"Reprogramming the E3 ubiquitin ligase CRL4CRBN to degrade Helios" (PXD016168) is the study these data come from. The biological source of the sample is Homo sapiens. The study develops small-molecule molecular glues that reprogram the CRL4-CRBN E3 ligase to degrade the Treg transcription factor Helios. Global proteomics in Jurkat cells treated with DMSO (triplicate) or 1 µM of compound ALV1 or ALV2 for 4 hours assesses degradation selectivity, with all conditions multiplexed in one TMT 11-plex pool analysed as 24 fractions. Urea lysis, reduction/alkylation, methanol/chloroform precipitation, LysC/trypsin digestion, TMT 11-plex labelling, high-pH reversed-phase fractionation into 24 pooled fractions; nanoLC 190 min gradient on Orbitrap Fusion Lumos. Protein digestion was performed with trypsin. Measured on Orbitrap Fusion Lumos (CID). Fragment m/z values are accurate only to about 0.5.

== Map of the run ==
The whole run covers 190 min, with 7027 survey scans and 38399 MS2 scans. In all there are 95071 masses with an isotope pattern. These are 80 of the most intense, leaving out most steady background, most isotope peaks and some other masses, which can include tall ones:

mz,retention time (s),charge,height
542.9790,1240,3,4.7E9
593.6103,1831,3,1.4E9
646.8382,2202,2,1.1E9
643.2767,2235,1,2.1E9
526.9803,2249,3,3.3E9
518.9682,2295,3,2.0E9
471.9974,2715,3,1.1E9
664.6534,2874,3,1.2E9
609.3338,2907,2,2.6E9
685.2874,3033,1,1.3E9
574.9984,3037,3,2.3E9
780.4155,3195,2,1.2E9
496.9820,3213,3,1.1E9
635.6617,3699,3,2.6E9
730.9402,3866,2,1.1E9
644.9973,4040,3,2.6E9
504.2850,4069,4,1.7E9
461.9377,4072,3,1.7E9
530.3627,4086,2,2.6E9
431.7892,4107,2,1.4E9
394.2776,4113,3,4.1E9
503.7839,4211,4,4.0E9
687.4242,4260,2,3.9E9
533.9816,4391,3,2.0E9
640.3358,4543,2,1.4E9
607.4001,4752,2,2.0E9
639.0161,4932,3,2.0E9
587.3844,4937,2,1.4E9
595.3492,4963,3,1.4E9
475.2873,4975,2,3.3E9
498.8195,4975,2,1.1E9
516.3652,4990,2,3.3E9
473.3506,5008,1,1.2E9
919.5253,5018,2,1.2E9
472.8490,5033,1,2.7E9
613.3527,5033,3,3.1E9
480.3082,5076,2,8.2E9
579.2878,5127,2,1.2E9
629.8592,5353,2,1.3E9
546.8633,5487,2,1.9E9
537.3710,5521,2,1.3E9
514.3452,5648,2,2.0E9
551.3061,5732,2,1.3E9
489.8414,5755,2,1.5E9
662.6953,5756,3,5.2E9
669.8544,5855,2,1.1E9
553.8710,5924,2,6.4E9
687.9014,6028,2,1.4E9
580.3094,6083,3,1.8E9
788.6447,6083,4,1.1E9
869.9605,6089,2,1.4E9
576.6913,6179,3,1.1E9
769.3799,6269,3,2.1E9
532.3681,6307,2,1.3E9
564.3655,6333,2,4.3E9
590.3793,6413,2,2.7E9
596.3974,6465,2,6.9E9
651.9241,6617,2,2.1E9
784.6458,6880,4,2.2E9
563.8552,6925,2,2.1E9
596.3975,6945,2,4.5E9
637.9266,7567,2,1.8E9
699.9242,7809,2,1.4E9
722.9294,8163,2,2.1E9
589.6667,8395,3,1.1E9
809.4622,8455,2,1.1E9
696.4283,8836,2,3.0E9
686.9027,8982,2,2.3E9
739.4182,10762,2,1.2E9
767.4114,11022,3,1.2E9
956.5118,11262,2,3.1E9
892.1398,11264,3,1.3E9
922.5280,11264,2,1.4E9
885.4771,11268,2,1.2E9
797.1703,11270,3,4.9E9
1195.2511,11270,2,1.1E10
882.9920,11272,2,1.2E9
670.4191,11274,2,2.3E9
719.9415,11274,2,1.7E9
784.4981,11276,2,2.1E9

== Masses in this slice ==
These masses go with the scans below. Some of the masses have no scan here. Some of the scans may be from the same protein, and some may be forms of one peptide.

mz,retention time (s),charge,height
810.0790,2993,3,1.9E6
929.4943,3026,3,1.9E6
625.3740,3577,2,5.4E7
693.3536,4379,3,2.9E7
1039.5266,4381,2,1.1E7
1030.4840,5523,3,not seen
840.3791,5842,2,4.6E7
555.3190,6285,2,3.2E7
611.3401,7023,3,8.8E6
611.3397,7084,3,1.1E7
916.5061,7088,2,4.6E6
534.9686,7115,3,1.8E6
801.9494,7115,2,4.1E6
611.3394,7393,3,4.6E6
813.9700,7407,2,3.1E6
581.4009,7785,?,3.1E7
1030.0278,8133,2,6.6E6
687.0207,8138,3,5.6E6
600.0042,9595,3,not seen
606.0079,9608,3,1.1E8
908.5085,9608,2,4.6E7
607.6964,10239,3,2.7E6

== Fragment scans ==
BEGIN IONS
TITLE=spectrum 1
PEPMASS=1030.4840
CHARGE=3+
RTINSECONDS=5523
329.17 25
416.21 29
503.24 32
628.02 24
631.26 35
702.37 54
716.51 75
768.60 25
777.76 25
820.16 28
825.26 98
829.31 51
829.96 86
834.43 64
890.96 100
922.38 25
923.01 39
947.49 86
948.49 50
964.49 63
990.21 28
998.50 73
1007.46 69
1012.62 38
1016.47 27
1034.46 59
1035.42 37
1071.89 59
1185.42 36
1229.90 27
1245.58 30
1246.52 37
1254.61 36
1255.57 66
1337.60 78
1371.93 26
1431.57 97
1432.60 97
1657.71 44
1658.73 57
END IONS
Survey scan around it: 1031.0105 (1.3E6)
Putative peptide: [TMT6plex]-SGDTEDLSPNWPLNSQEDTAAQSSPGR selected as M+1
Conf.: 85%
Alternative assignments: something unlisted 15%
Protein: Gamma-tubulin complex component 6 (TUBGCP6, Q96RT7)
Annotated peaks:
ion	m/z
y3	329.17
y4	416.21
y5	503.24
y6	631.26
y7	702.37
y16++	829.31
b6	834.43
y17++ or b15++	922.38
b7	947.49
b7 iso1	948.49
b8-H2O	1016.47
b8	1034.46
b8 iso1	1035.42
y20++	1071.89
y22++	1185.42
b21++	1229.90
b10	1245.58
y12	1246.52
b23++	1337.60
b24-H2O++	1371.93
b11	1431.57
b11 iso1	1432.60
y16	1657.71

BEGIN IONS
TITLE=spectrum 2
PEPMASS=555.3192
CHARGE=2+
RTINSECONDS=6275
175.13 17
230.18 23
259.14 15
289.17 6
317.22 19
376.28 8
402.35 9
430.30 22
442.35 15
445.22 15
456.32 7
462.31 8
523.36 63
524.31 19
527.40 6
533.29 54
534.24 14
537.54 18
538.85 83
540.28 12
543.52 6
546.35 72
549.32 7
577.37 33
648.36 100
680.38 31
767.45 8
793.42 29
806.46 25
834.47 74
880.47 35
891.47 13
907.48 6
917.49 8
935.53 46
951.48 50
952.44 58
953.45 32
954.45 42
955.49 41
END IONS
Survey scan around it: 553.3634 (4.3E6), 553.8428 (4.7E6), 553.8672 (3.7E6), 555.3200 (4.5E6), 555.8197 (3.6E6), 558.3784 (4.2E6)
Putative peptide: [TMT6plex]-SIFAWTR
Conf.: 99%
Protein: Isocitrate dehydrogenase [NADP], mitochondrial (IDH2, P48735) (or a close relative)
Annotated peaks:
ion	m/z
y1	175.13
y2-NH3	259.14
a1	289.17
b1	317.22
a2	402.35
b2	430.30
y3-NH3	445.22
y3	462.31
y4	533.29
y4 iso1	534.24
precursor-H2O++	546.35
a3	549.32
b3	577.37
b4	648.36
y5	680.38
y6	793.42
a5	806.46
b5	834.47
a6	907.48
b6-H2O	917.49
b6	935.53

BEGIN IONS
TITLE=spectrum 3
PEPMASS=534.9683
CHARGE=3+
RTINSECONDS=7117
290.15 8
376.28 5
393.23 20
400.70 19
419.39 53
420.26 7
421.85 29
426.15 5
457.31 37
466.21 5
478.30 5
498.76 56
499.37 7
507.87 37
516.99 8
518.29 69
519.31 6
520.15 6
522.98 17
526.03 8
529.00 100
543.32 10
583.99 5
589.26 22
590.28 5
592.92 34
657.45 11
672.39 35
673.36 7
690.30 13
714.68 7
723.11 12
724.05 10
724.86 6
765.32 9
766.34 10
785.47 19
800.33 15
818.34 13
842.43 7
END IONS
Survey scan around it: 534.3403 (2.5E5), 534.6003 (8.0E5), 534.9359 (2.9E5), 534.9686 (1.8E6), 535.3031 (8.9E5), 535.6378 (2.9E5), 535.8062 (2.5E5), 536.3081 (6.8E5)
Putative peptide: [TMT6plex]-DLTLLGATAVEDR
Conf.: 99%
Protein: Phospholipid-transporting ATPase IH (ATP11A, P98196)
Annotated peaks:
ion	m/z
y2	290.15
b5++	393.23
y8-H2O++	400.70
b6++	421.85
b7++	457.31
y9++	466.21
b8-H2O++	498.76
b8++	507.87
y4	518.29
y4 iso1	519.31
y10++	522.98
precursor-H2O+++	529.00
b9++	543.32
b10-H2O++	583.99
y5	589.26
y5 iso1	590.28
b10++	592.92
b11++	657.45
b4	672.39
b4 iso1	673.36
y6	690.30
b5	785.47
y8-H2O	800.33
y8	818.34
b6	842.43

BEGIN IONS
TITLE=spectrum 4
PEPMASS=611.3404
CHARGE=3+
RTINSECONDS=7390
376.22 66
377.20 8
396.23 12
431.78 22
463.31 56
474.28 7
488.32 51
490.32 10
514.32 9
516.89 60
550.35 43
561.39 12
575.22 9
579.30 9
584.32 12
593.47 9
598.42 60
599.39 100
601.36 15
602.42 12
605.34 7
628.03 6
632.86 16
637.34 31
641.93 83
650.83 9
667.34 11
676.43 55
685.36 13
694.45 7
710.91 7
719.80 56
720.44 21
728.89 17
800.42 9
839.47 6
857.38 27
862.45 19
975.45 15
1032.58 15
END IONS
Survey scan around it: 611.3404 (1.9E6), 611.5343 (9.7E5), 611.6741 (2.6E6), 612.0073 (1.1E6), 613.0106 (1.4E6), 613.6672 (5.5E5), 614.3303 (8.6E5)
Putative peptide: [TMT6plex]-FLPGM[Oxidation]AIGYSSSK[TMT6plex]
Conf.: 99%
Protein: Spermidine synthase (SRM, P19623)
Annotated peaks:
ion	m/z
y1	376.22
b5++	396.23
b6++	431.78
y2	463.31
b7++	488.32
b2	490.32
b8++	516.89
y3	550.35
b9++	598.42
precursor-H2O+++	605.34
b10-H2O++	632.86
y4	637.34
b10++	641.93
b11-H2O++	676.43
b11++	685.36
b12-H2O++	719.80
b12++ or y12++	728.89
y5	800.42
y6-H2O	839.47
y6	857.38
b6	862.45
b7	975.45
b8	1032.58

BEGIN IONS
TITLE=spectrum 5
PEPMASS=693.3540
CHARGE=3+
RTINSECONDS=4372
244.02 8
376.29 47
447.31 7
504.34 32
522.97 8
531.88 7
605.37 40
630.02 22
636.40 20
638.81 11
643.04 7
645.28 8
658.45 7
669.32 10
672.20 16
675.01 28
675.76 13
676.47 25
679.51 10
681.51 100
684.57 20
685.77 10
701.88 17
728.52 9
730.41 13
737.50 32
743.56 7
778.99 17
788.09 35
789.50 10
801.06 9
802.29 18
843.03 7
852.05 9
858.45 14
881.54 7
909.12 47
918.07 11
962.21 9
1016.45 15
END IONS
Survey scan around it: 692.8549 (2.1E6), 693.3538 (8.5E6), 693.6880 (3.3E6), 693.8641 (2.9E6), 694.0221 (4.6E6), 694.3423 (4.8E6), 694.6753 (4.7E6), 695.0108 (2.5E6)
Putative peptide: DQTDDQVTIDSALATQK[TMT6plex]
Conf.: 99%
Protein: Isocitrate dehydrogenase [NADP], mitochondrial (IDH2, P48735)
Annotated peaks:
ion	m/z
b2	244.02
y1	376.29
y2	504.34
y8-H2O++	522.97
y8++	531.88
y3	605.37
y10-H2O++	630.02
b12-H2O++	636.40
y10++	638.81
b12++	645.28
y4-H2O	658.45
y4	676.47
y11-H2O++	679.51
b13++	701.88
b14-H2O++	728.52
b14++	737.50
y12-H2O++	743.56
b15-H2O++	778.99
b15++	788.09
y5	789.50
y13-H2O++	801.06
b7	802.29
b16-H2O++	843.03
b16++	852.05
y14-H2O++	858.45
y15-H2O++	909.12
y15++	918.07
b9	1016.45

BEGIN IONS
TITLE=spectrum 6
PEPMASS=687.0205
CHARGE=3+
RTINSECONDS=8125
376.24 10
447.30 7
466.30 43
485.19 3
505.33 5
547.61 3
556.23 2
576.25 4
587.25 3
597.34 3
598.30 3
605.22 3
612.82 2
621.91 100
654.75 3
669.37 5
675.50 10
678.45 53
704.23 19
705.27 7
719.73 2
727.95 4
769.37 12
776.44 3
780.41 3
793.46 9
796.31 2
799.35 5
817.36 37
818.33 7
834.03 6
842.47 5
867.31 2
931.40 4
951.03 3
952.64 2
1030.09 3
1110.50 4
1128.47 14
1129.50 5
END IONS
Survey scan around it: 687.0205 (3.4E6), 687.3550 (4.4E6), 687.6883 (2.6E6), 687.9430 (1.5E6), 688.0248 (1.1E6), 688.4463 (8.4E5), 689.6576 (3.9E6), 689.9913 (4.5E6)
Putative peptide: DGDSVMVLPTIPEEEAK[TMT6plex]
Conf.: 99%
Protein: Peroxiredoxin-6 (PRDX6, P30041)
Annotated peaks:
ion	m/z
y1	376.24
y2	447.30
y6++	466.30
y3	576.25
b6	605.22
y9++	621.91
y10++	678.45
b7	704.23
y11++	727.95
y12++	793.46
b8-H2O	799.35
b8	817.36
b8 iso1	818.33
b16++	842.47
y6	931.40
b11-H2O	1110.50
b11	1128.47
b11 iso1	1129.50

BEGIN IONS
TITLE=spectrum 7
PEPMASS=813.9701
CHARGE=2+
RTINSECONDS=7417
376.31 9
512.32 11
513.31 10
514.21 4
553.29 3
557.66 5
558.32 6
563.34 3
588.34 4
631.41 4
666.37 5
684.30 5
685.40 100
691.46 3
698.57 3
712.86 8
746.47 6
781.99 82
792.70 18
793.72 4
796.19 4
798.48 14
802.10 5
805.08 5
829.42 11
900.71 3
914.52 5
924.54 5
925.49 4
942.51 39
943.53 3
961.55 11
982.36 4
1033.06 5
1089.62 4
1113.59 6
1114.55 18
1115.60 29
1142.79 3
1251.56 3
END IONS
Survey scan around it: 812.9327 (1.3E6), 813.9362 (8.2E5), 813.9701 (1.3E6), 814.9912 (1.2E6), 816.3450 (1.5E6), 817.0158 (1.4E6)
Putative peptide: LPVDLQYLPPDK[TMT6plex]
Conf.: 99%
Protein: Protein HGH1 homolog (HGH1, Q9BTY7)
Annotated peaks:
ion	m/z
y1	376.31
y3	588.34
b6	666.37
y4	685.40
y5	798.48
precursor-H2O++	805.08
b7	829.42
a8	914.52
b8-H2O	924.54
b8	942.51
y6	961.55
y7	1089.62
b11	1251.56

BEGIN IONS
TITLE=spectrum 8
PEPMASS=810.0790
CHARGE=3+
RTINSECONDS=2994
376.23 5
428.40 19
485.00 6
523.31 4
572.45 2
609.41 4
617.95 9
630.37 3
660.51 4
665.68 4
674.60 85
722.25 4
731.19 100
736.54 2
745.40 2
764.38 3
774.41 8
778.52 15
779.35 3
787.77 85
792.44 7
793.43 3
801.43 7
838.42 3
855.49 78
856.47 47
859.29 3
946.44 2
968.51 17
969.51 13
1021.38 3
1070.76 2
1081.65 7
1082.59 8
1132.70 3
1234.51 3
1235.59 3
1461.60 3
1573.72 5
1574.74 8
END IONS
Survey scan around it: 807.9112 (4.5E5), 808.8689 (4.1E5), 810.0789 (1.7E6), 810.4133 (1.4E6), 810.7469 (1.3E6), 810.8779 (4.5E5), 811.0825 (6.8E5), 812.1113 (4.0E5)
Putative peptide: [TMT6plex]-NTNDANSC[Carbamidomethyl]QIIIPQNQVNR
Conf.: 99%
Protein: Rab GDP dissociation inhibitor beta (GDI2, P50395) (or a close relative)
Annotated peaks:
ion	m/z
y7++	428.40
y8++	485.00
b9++	617.95
y5	630.37
b10++	674.60
b11++	731.19
b5	745.40
b12-H2O++	778.52
b12++	787.77
y7-NH3	838.42
y7	855.49
y7 iso1	856.47
b6	859.29
b7	946.44
y8	968.51
b17++	1070.76
y9	1081.65
b9	1234.51
b12	1573.72

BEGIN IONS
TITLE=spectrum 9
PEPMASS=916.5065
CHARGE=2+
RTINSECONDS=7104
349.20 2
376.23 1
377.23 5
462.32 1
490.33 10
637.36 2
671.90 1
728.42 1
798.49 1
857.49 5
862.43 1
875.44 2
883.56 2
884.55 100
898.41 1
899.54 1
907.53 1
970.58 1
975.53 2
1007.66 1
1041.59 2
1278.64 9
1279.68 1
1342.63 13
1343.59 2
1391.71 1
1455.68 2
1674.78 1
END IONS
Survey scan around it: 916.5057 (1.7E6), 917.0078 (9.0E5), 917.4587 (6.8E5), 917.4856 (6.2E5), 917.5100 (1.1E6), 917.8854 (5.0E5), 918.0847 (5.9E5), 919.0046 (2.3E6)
Same neutral mass as scan 4, in a different charge state, but 5 min earlier. The peaks in common include scan 4's b2, b6, b7, y1, y4 and y6.
Putative peptide: [TMT6plex]-FLPGM[Oxidation]AIGYSSSK[TMT6plex]
Conf.: 99%
Protein: Spermidine synthase (SRM, P19623)
Annotated peaks:
ion	m/z
a1	349.20
y1	376.23
b1	377.23
a2	462.32
b2	490.33
y4	637.36
y6	857.49
b6	862.43
b7	975.53
y11	1342.63
y11 iso1	1343.59

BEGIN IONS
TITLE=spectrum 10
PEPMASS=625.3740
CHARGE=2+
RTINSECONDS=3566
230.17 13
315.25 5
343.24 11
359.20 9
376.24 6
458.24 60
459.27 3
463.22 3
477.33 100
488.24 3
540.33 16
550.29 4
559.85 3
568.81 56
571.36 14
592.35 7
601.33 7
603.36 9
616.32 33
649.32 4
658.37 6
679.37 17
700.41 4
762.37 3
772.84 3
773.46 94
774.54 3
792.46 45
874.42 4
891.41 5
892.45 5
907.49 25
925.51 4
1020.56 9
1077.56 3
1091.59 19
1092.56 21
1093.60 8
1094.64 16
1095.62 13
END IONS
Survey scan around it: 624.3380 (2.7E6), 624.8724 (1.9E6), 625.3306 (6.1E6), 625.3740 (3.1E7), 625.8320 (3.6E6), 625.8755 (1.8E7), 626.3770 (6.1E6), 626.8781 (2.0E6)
Putative peptide: [TMT6plex]-LDLSDTK[TMT6plex]
Conf.: 99%
Protein: Retinol dehydrogenase 11 (RDH11, Q8TC12) (or a close relative)
Annotated peaks:
ion	m/z
a1	315.25
b1	343.24
y1-NH3	359.20
y1	376.24
b2	458.24
y2	477.33
b3	571.36
y3	592.35
precursor-H2O++	616.32
b4	658.37
y4	679.37
b5	773.46
y5	792.46
b6	874.42
y6	907.49

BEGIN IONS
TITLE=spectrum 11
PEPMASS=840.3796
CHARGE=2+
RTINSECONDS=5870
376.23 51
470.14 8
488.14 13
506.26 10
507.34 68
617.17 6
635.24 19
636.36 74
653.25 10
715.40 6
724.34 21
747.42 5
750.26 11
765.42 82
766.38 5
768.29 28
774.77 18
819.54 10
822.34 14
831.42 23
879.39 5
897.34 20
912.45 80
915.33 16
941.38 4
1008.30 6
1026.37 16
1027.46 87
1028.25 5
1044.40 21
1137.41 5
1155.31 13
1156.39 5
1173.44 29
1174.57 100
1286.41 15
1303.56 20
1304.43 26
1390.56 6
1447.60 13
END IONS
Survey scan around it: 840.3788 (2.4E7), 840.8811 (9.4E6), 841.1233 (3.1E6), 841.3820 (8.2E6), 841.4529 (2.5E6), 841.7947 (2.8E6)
Putative peptide: MTGSEFDFEEMK[TMT6plex]
Conf.: 99%
Protein: Rab GDP dissociation inhibitor beta (GDI2, P50395)
Annotated peaks:
ion	m/z
y1	376.23
b5-H2O	488.14
b5	506.26
y2	507.34
b6-H2O	635.24
y3	636.36
b6	653.25
y10-H2O++	715.40
y10++	724.34
y4-H2O	747.42
b7-H2O	750.26
y4	765.42
y4 iso1	766.38
b7	768.29
y11++	774.77
precursor-H2O++	831.42
b8-H2O	897.34
y5	912.45
b8	915.33
b9-H2O	1026.37
y6	1027.46
b9	1044.40
b10	1173.44
y7	1174.57
b11-H2O	1286.41
y8	1303.56
b11	1304.43
y9	1390.56
y10	1447.60

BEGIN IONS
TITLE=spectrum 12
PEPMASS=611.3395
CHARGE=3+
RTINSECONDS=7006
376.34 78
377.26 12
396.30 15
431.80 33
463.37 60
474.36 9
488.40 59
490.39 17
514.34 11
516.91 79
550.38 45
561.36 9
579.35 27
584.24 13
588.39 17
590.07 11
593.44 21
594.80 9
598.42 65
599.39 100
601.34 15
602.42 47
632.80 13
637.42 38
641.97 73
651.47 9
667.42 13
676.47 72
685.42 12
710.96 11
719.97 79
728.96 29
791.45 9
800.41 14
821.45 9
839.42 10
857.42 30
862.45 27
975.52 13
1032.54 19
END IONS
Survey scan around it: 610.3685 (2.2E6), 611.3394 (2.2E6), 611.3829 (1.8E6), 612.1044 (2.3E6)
Same neutral mass as scan 9, at another charge, but 2 min earlier. The peaks in common include that scan's b2, b6, b7, y1, y4 and y6.
Putative peptide: [TMT6plex]-FLPGM[Oxidation]AIGYSSSK[TMT6plex]
Conf.: 99%
Protein: Spermidine synthase (SRM, P19623)
Annotated peaks:
ion	m/z
y1	376.34
b6++	431.80
y2	463.37
b7++	488.40
b2	490.39
b8++	516.91
y3	550.38
y9++	594.80
b9++	598.42
b10-H2O++	632.80
y4	637.42
b10++	641.97
b11-H2O++	676.47
b11++	685.42
b5	791.45
y5	800.41
y6-H2O	839.42
y6	857.42
b6	862.45
b7	975.52
b8	1032.54

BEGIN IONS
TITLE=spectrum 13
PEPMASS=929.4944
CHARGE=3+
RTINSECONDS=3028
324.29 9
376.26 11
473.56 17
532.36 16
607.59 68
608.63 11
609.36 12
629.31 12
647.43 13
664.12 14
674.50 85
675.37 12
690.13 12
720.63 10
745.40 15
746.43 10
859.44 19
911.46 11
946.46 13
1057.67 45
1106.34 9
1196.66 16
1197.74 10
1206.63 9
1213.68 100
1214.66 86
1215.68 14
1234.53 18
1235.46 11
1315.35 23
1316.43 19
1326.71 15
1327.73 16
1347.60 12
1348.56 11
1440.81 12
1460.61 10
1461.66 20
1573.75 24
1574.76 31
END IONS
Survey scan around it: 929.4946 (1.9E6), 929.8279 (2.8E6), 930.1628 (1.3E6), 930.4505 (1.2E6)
Against scan 8, this peptide measures about 358.25 Da heavier. Recurring here: that scan's b5, b6, b7, b9, b10++ and b12. Shifted by that mass, divided by the ion's charge: scan 8's y7 to 1213.68 (y8 here), y7++ to 607.59 (y8++ here), y8 to 1326.71 (y9 here), y8++ to 664.12 (y9++ here).
Putative peptide: [TMT6plex]-NTNDANSC[Carbamidomethyl]QIIIPQNQVN[Deamidated]RK[TMT6plex]
Conf.: 98%
Protein: Rab GDP dissociation inhibitor beta (GDI2, P50395) (or a close relative)
Annotated peaks:
ion	m/z
y3++	324.29
y1	376.26
y2	532.36
y8++	607.59
y3-H2O	629.31
y3	647.43
y9++	664.12
b10++	674.50
y10++	720.63
b5	745.40
b6	859.44
b7	946.46
b8 or y17-NH3++	1106.34
y8-NH3	1196.66
y8-NH3 iso1	1197.74
y8	1213.68
y8 iso1	1214.66
b9	1234.53
b9 iso1	1235.46
y9	1326.71
b10	1347.60
b10 iso1	1348.56
b11	1460.61
b12	1573.75

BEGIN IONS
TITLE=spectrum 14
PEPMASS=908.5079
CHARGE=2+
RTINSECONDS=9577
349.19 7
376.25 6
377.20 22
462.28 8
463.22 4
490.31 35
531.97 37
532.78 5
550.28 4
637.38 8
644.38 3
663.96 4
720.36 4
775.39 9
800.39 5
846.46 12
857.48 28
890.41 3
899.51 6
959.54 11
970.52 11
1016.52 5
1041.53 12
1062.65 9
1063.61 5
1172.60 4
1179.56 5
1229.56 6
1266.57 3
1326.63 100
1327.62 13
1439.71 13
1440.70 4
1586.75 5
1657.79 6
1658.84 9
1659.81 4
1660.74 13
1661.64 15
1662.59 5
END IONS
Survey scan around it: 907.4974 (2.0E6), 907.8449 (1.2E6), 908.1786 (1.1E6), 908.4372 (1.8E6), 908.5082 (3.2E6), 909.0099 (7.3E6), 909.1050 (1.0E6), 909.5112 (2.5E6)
Against scan 12, this peptide measures about 16.00 Da lighter. The peaks in common include that scan's b2, y1, y3, y4, y5 and y6. Shifted by that mass: that scan's b5 to 775.39, b6 to 846.46, b7 to 959.54, b8 to 1016.52.
Putative peptide: [TMT6plex]-FLPGMAIGYSSSK[TMT6plex]
Conf.: 99%
Protein: Spermidine synthase (SRM, P19623)
Annotated peaks:
ion	m/z
a1	349.19
y1	376.25
b1	377.20
a2	462.28
b2	490.31
y3	550.28
y4	637.38
b4	644.38
y11++	663.96
y12++	720.36
b5	775.39
y5	800.39
b6	846.46
y6	857.48
precursor-H2O++	899.51
b7	959.54
y7	970.52
b8	1016.52
y8	1041.53
y9	1172.60
b9	1179.56
y10	1229.56
b10	1266.57
y11	1326.63
y11 iso1	1327.62
y12	1439.71
b12	1440.70

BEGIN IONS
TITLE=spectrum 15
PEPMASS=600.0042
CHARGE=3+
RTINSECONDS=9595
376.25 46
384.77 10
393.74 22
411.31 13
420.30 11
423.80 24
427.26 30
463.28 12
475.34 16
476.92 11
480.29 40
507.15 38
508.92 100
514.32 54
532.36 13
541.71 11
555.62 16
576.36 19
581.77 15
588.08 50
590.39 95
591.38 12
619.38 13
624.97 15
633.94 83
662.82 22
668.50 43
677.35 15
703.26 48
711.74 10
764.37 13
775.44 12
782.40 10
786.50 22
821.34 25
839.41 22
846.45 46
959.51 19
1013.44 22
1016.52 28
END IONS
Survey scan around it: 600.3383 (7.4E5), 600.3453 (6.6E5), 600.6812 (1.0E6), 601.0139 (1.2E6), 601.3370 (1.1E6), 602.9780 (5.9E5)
Compared with scan 14, the neutral mass is about 18.01 Da lighter. Recurring here: that scan's b5, b6, b7, b8 and y1. Moved by the same mass: scan 14's y3 to 532.36, y4 to 619.38, y5 to 782.40, y6 to 839.41.
Putative peptide: [TMT6plex]-FLPGMAIGYSS[Dehydrated]SK[TMT6plex]
Conf.: 70%
Alternative assignments: [TMT6plex]-FLPGMAIGYSSS[Dehydrated]K[TMT6plex] 15%; something unlisted 15%
Protein: Spermidine synthase (SRM, P19623)
Annotated peaks (best match):
ion	m/z
y1	376.25
y6-H2O++	411.31
y6++	420.30
b6++	423.80
y2	463.28
y7++	476.92
b7++	480.29
b8++	508.92
y3-H2O	514.32
y3	532.36
b9++	590.39
y4	619.38
b10-H2O++	624.97
b10++	633.94
b11++	668.50
b12++ or y12++	711.74
y5-H2O	764.37
b5	775.44
y5	782.40
y6	839.41
b6	846.45
b7	959.51
b8	1016.52

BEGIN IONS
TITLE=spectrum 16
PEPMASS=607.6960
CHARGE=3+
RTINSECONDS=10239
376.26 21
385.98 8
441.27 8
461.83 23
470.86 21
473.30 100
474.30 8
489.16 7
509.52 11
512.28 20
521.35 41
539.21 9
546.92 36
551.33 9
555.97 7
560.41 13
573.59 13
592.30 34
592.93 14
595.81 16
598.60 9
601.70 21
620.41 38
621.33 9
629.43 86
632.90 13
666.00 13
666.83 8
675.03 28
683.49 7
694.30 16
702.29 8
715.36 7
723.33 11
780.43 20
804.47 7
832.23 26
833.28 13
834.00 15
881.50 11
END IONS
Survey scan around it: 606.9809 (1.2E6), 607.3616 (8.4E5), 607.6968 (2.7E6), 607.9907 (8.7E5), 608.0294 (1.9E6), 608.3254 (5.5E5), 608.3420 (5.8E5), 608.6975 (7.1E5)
Putative peptide: [TMT6plex]-AVIAVGSLTC[Carbamidomethyl]FPK[TMT6plex]
Conf.: 99%
Protein: Transmembrane protein 131 (TMEM131, Q92545)
Annotated peaks:
ion	m/z
y1	376.26
y5++	441.27
b8-H2O++	461.83
b8++	470.86
y2	473.30
y2 iso1	474.30
b9-H2O++	512.28
b9++	521.35
b10-H2O++	592.30
y3	620.41
y3 iso1	621.33
b11-H2O++	666.00
b11++	675.03
b5	683.49
b12++	723.33
y4	780.43
y5	881.50

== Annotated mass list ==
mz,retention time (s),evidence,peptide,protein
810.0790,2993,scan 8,[TMT6plex]-NTNDANSC[Carbamidomethyl]QIIIPQNQVNR,GDI2 (or a close relative)
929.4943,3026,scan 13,[TMT6plex]-NTNDANSC[Carbamidomethyl]QIIIPQNQVN[Deamidated]RK[TMT6plex],GDI2 (or a close relative)
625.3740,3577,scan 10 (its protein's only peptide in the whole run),[TMT6plex]-LDLSDTK[TMT6plex],RDH11 (or a close relative) (rests on one peptide)
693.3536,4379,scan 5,DQTDDQVTIDSALATQK[TMT6plex],IDH2
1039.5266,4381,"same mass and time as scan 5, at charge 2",DQTDDQVTIDSALATQK[TMT6plex],IDH2
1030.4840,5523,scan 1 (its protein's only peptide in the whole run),[TMT6plex]-SGDTEDLSPNWPLNSQEDTAAQSSPGR selected as M+1,TUBGCP6 (rests on one peptide)
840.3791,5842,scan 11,MTGSEFDFEEMK[TMT6plex],GDI2
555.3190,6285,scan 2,[TMT6plex]-SIFAWTR,IDH2 (or a close relative)
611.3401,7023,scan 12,[TMT6plex]-FLPGM[Oxidation]AIGYSSSK[TMT6plex],SRM
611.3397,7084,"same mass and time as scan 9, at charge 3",[TMT6plex]-FLPGM[Oxidation]AIGYSSSK[TMT6plex],SRM
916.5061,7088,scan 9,[TMT6plex]-FLPGM[Oxidation]AIGYSSSK[TMT6plex],SRM
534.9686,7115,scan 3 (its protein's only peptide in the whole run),[TMT6plex]-DLTLLGATAVEDR,ATP11A (rests on one peptide)
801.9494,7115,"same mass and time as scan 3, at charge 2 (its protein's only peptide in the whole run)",[TMT6plex]-DLTLLGATAVEDR,ATP11A (rests on one peptide)
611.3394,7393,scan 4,[TMT6plex]-FLPGM[Oxidation]AIGYSSSK[TMT6plex],SRM
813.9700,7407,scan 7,LPVDLQYLPPDK[TMT6plex],HGH1
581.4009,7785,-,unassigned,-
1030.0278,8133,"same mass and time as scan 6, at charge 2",DGDSVMVLPTIPEEEAK[TMT6plex],PRDX6
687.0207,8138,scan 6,DGDSVMVLPTIPEEEAK[TMT6plex],PRDX6
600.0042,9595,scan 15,[TMT6plex]-FLPGMAIGYSS[Dehydrated]SK[TMT6plex] (site uncertain),SRM
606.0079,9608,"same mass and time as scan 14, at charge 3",[TMT6plex]-FLPGMAIGYSSSK[TMT6plex],SRM
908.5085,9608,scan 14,[TMT6plex]-FLPGMAIGYSSSK[TMT6plex],SRM
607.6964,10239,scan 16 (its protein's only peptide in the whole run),[TMT6plex]-AVIAVGSLTC[Carbamidomethyl]FPK[TMT6plex],TMEM131 (rests on one peptide)

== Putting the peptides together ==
- Scans 2 and 5: 2 peptides of Isocitrate dehydrogenase [NADP], mitochondrial (IDH2, P48735). These scans cover residues 90-106 and 371-377 of its 452 residues. 1 of the peptides could also come from a close relative.
- Scans 8, 11 and 13: 3 peptides of Rab GDP dissociation inhibitor beta (GDI2, P50395). These scans cover residues 310-329 and 424-435 of its 445 residues. 2 of the peptides could also come from a close relative.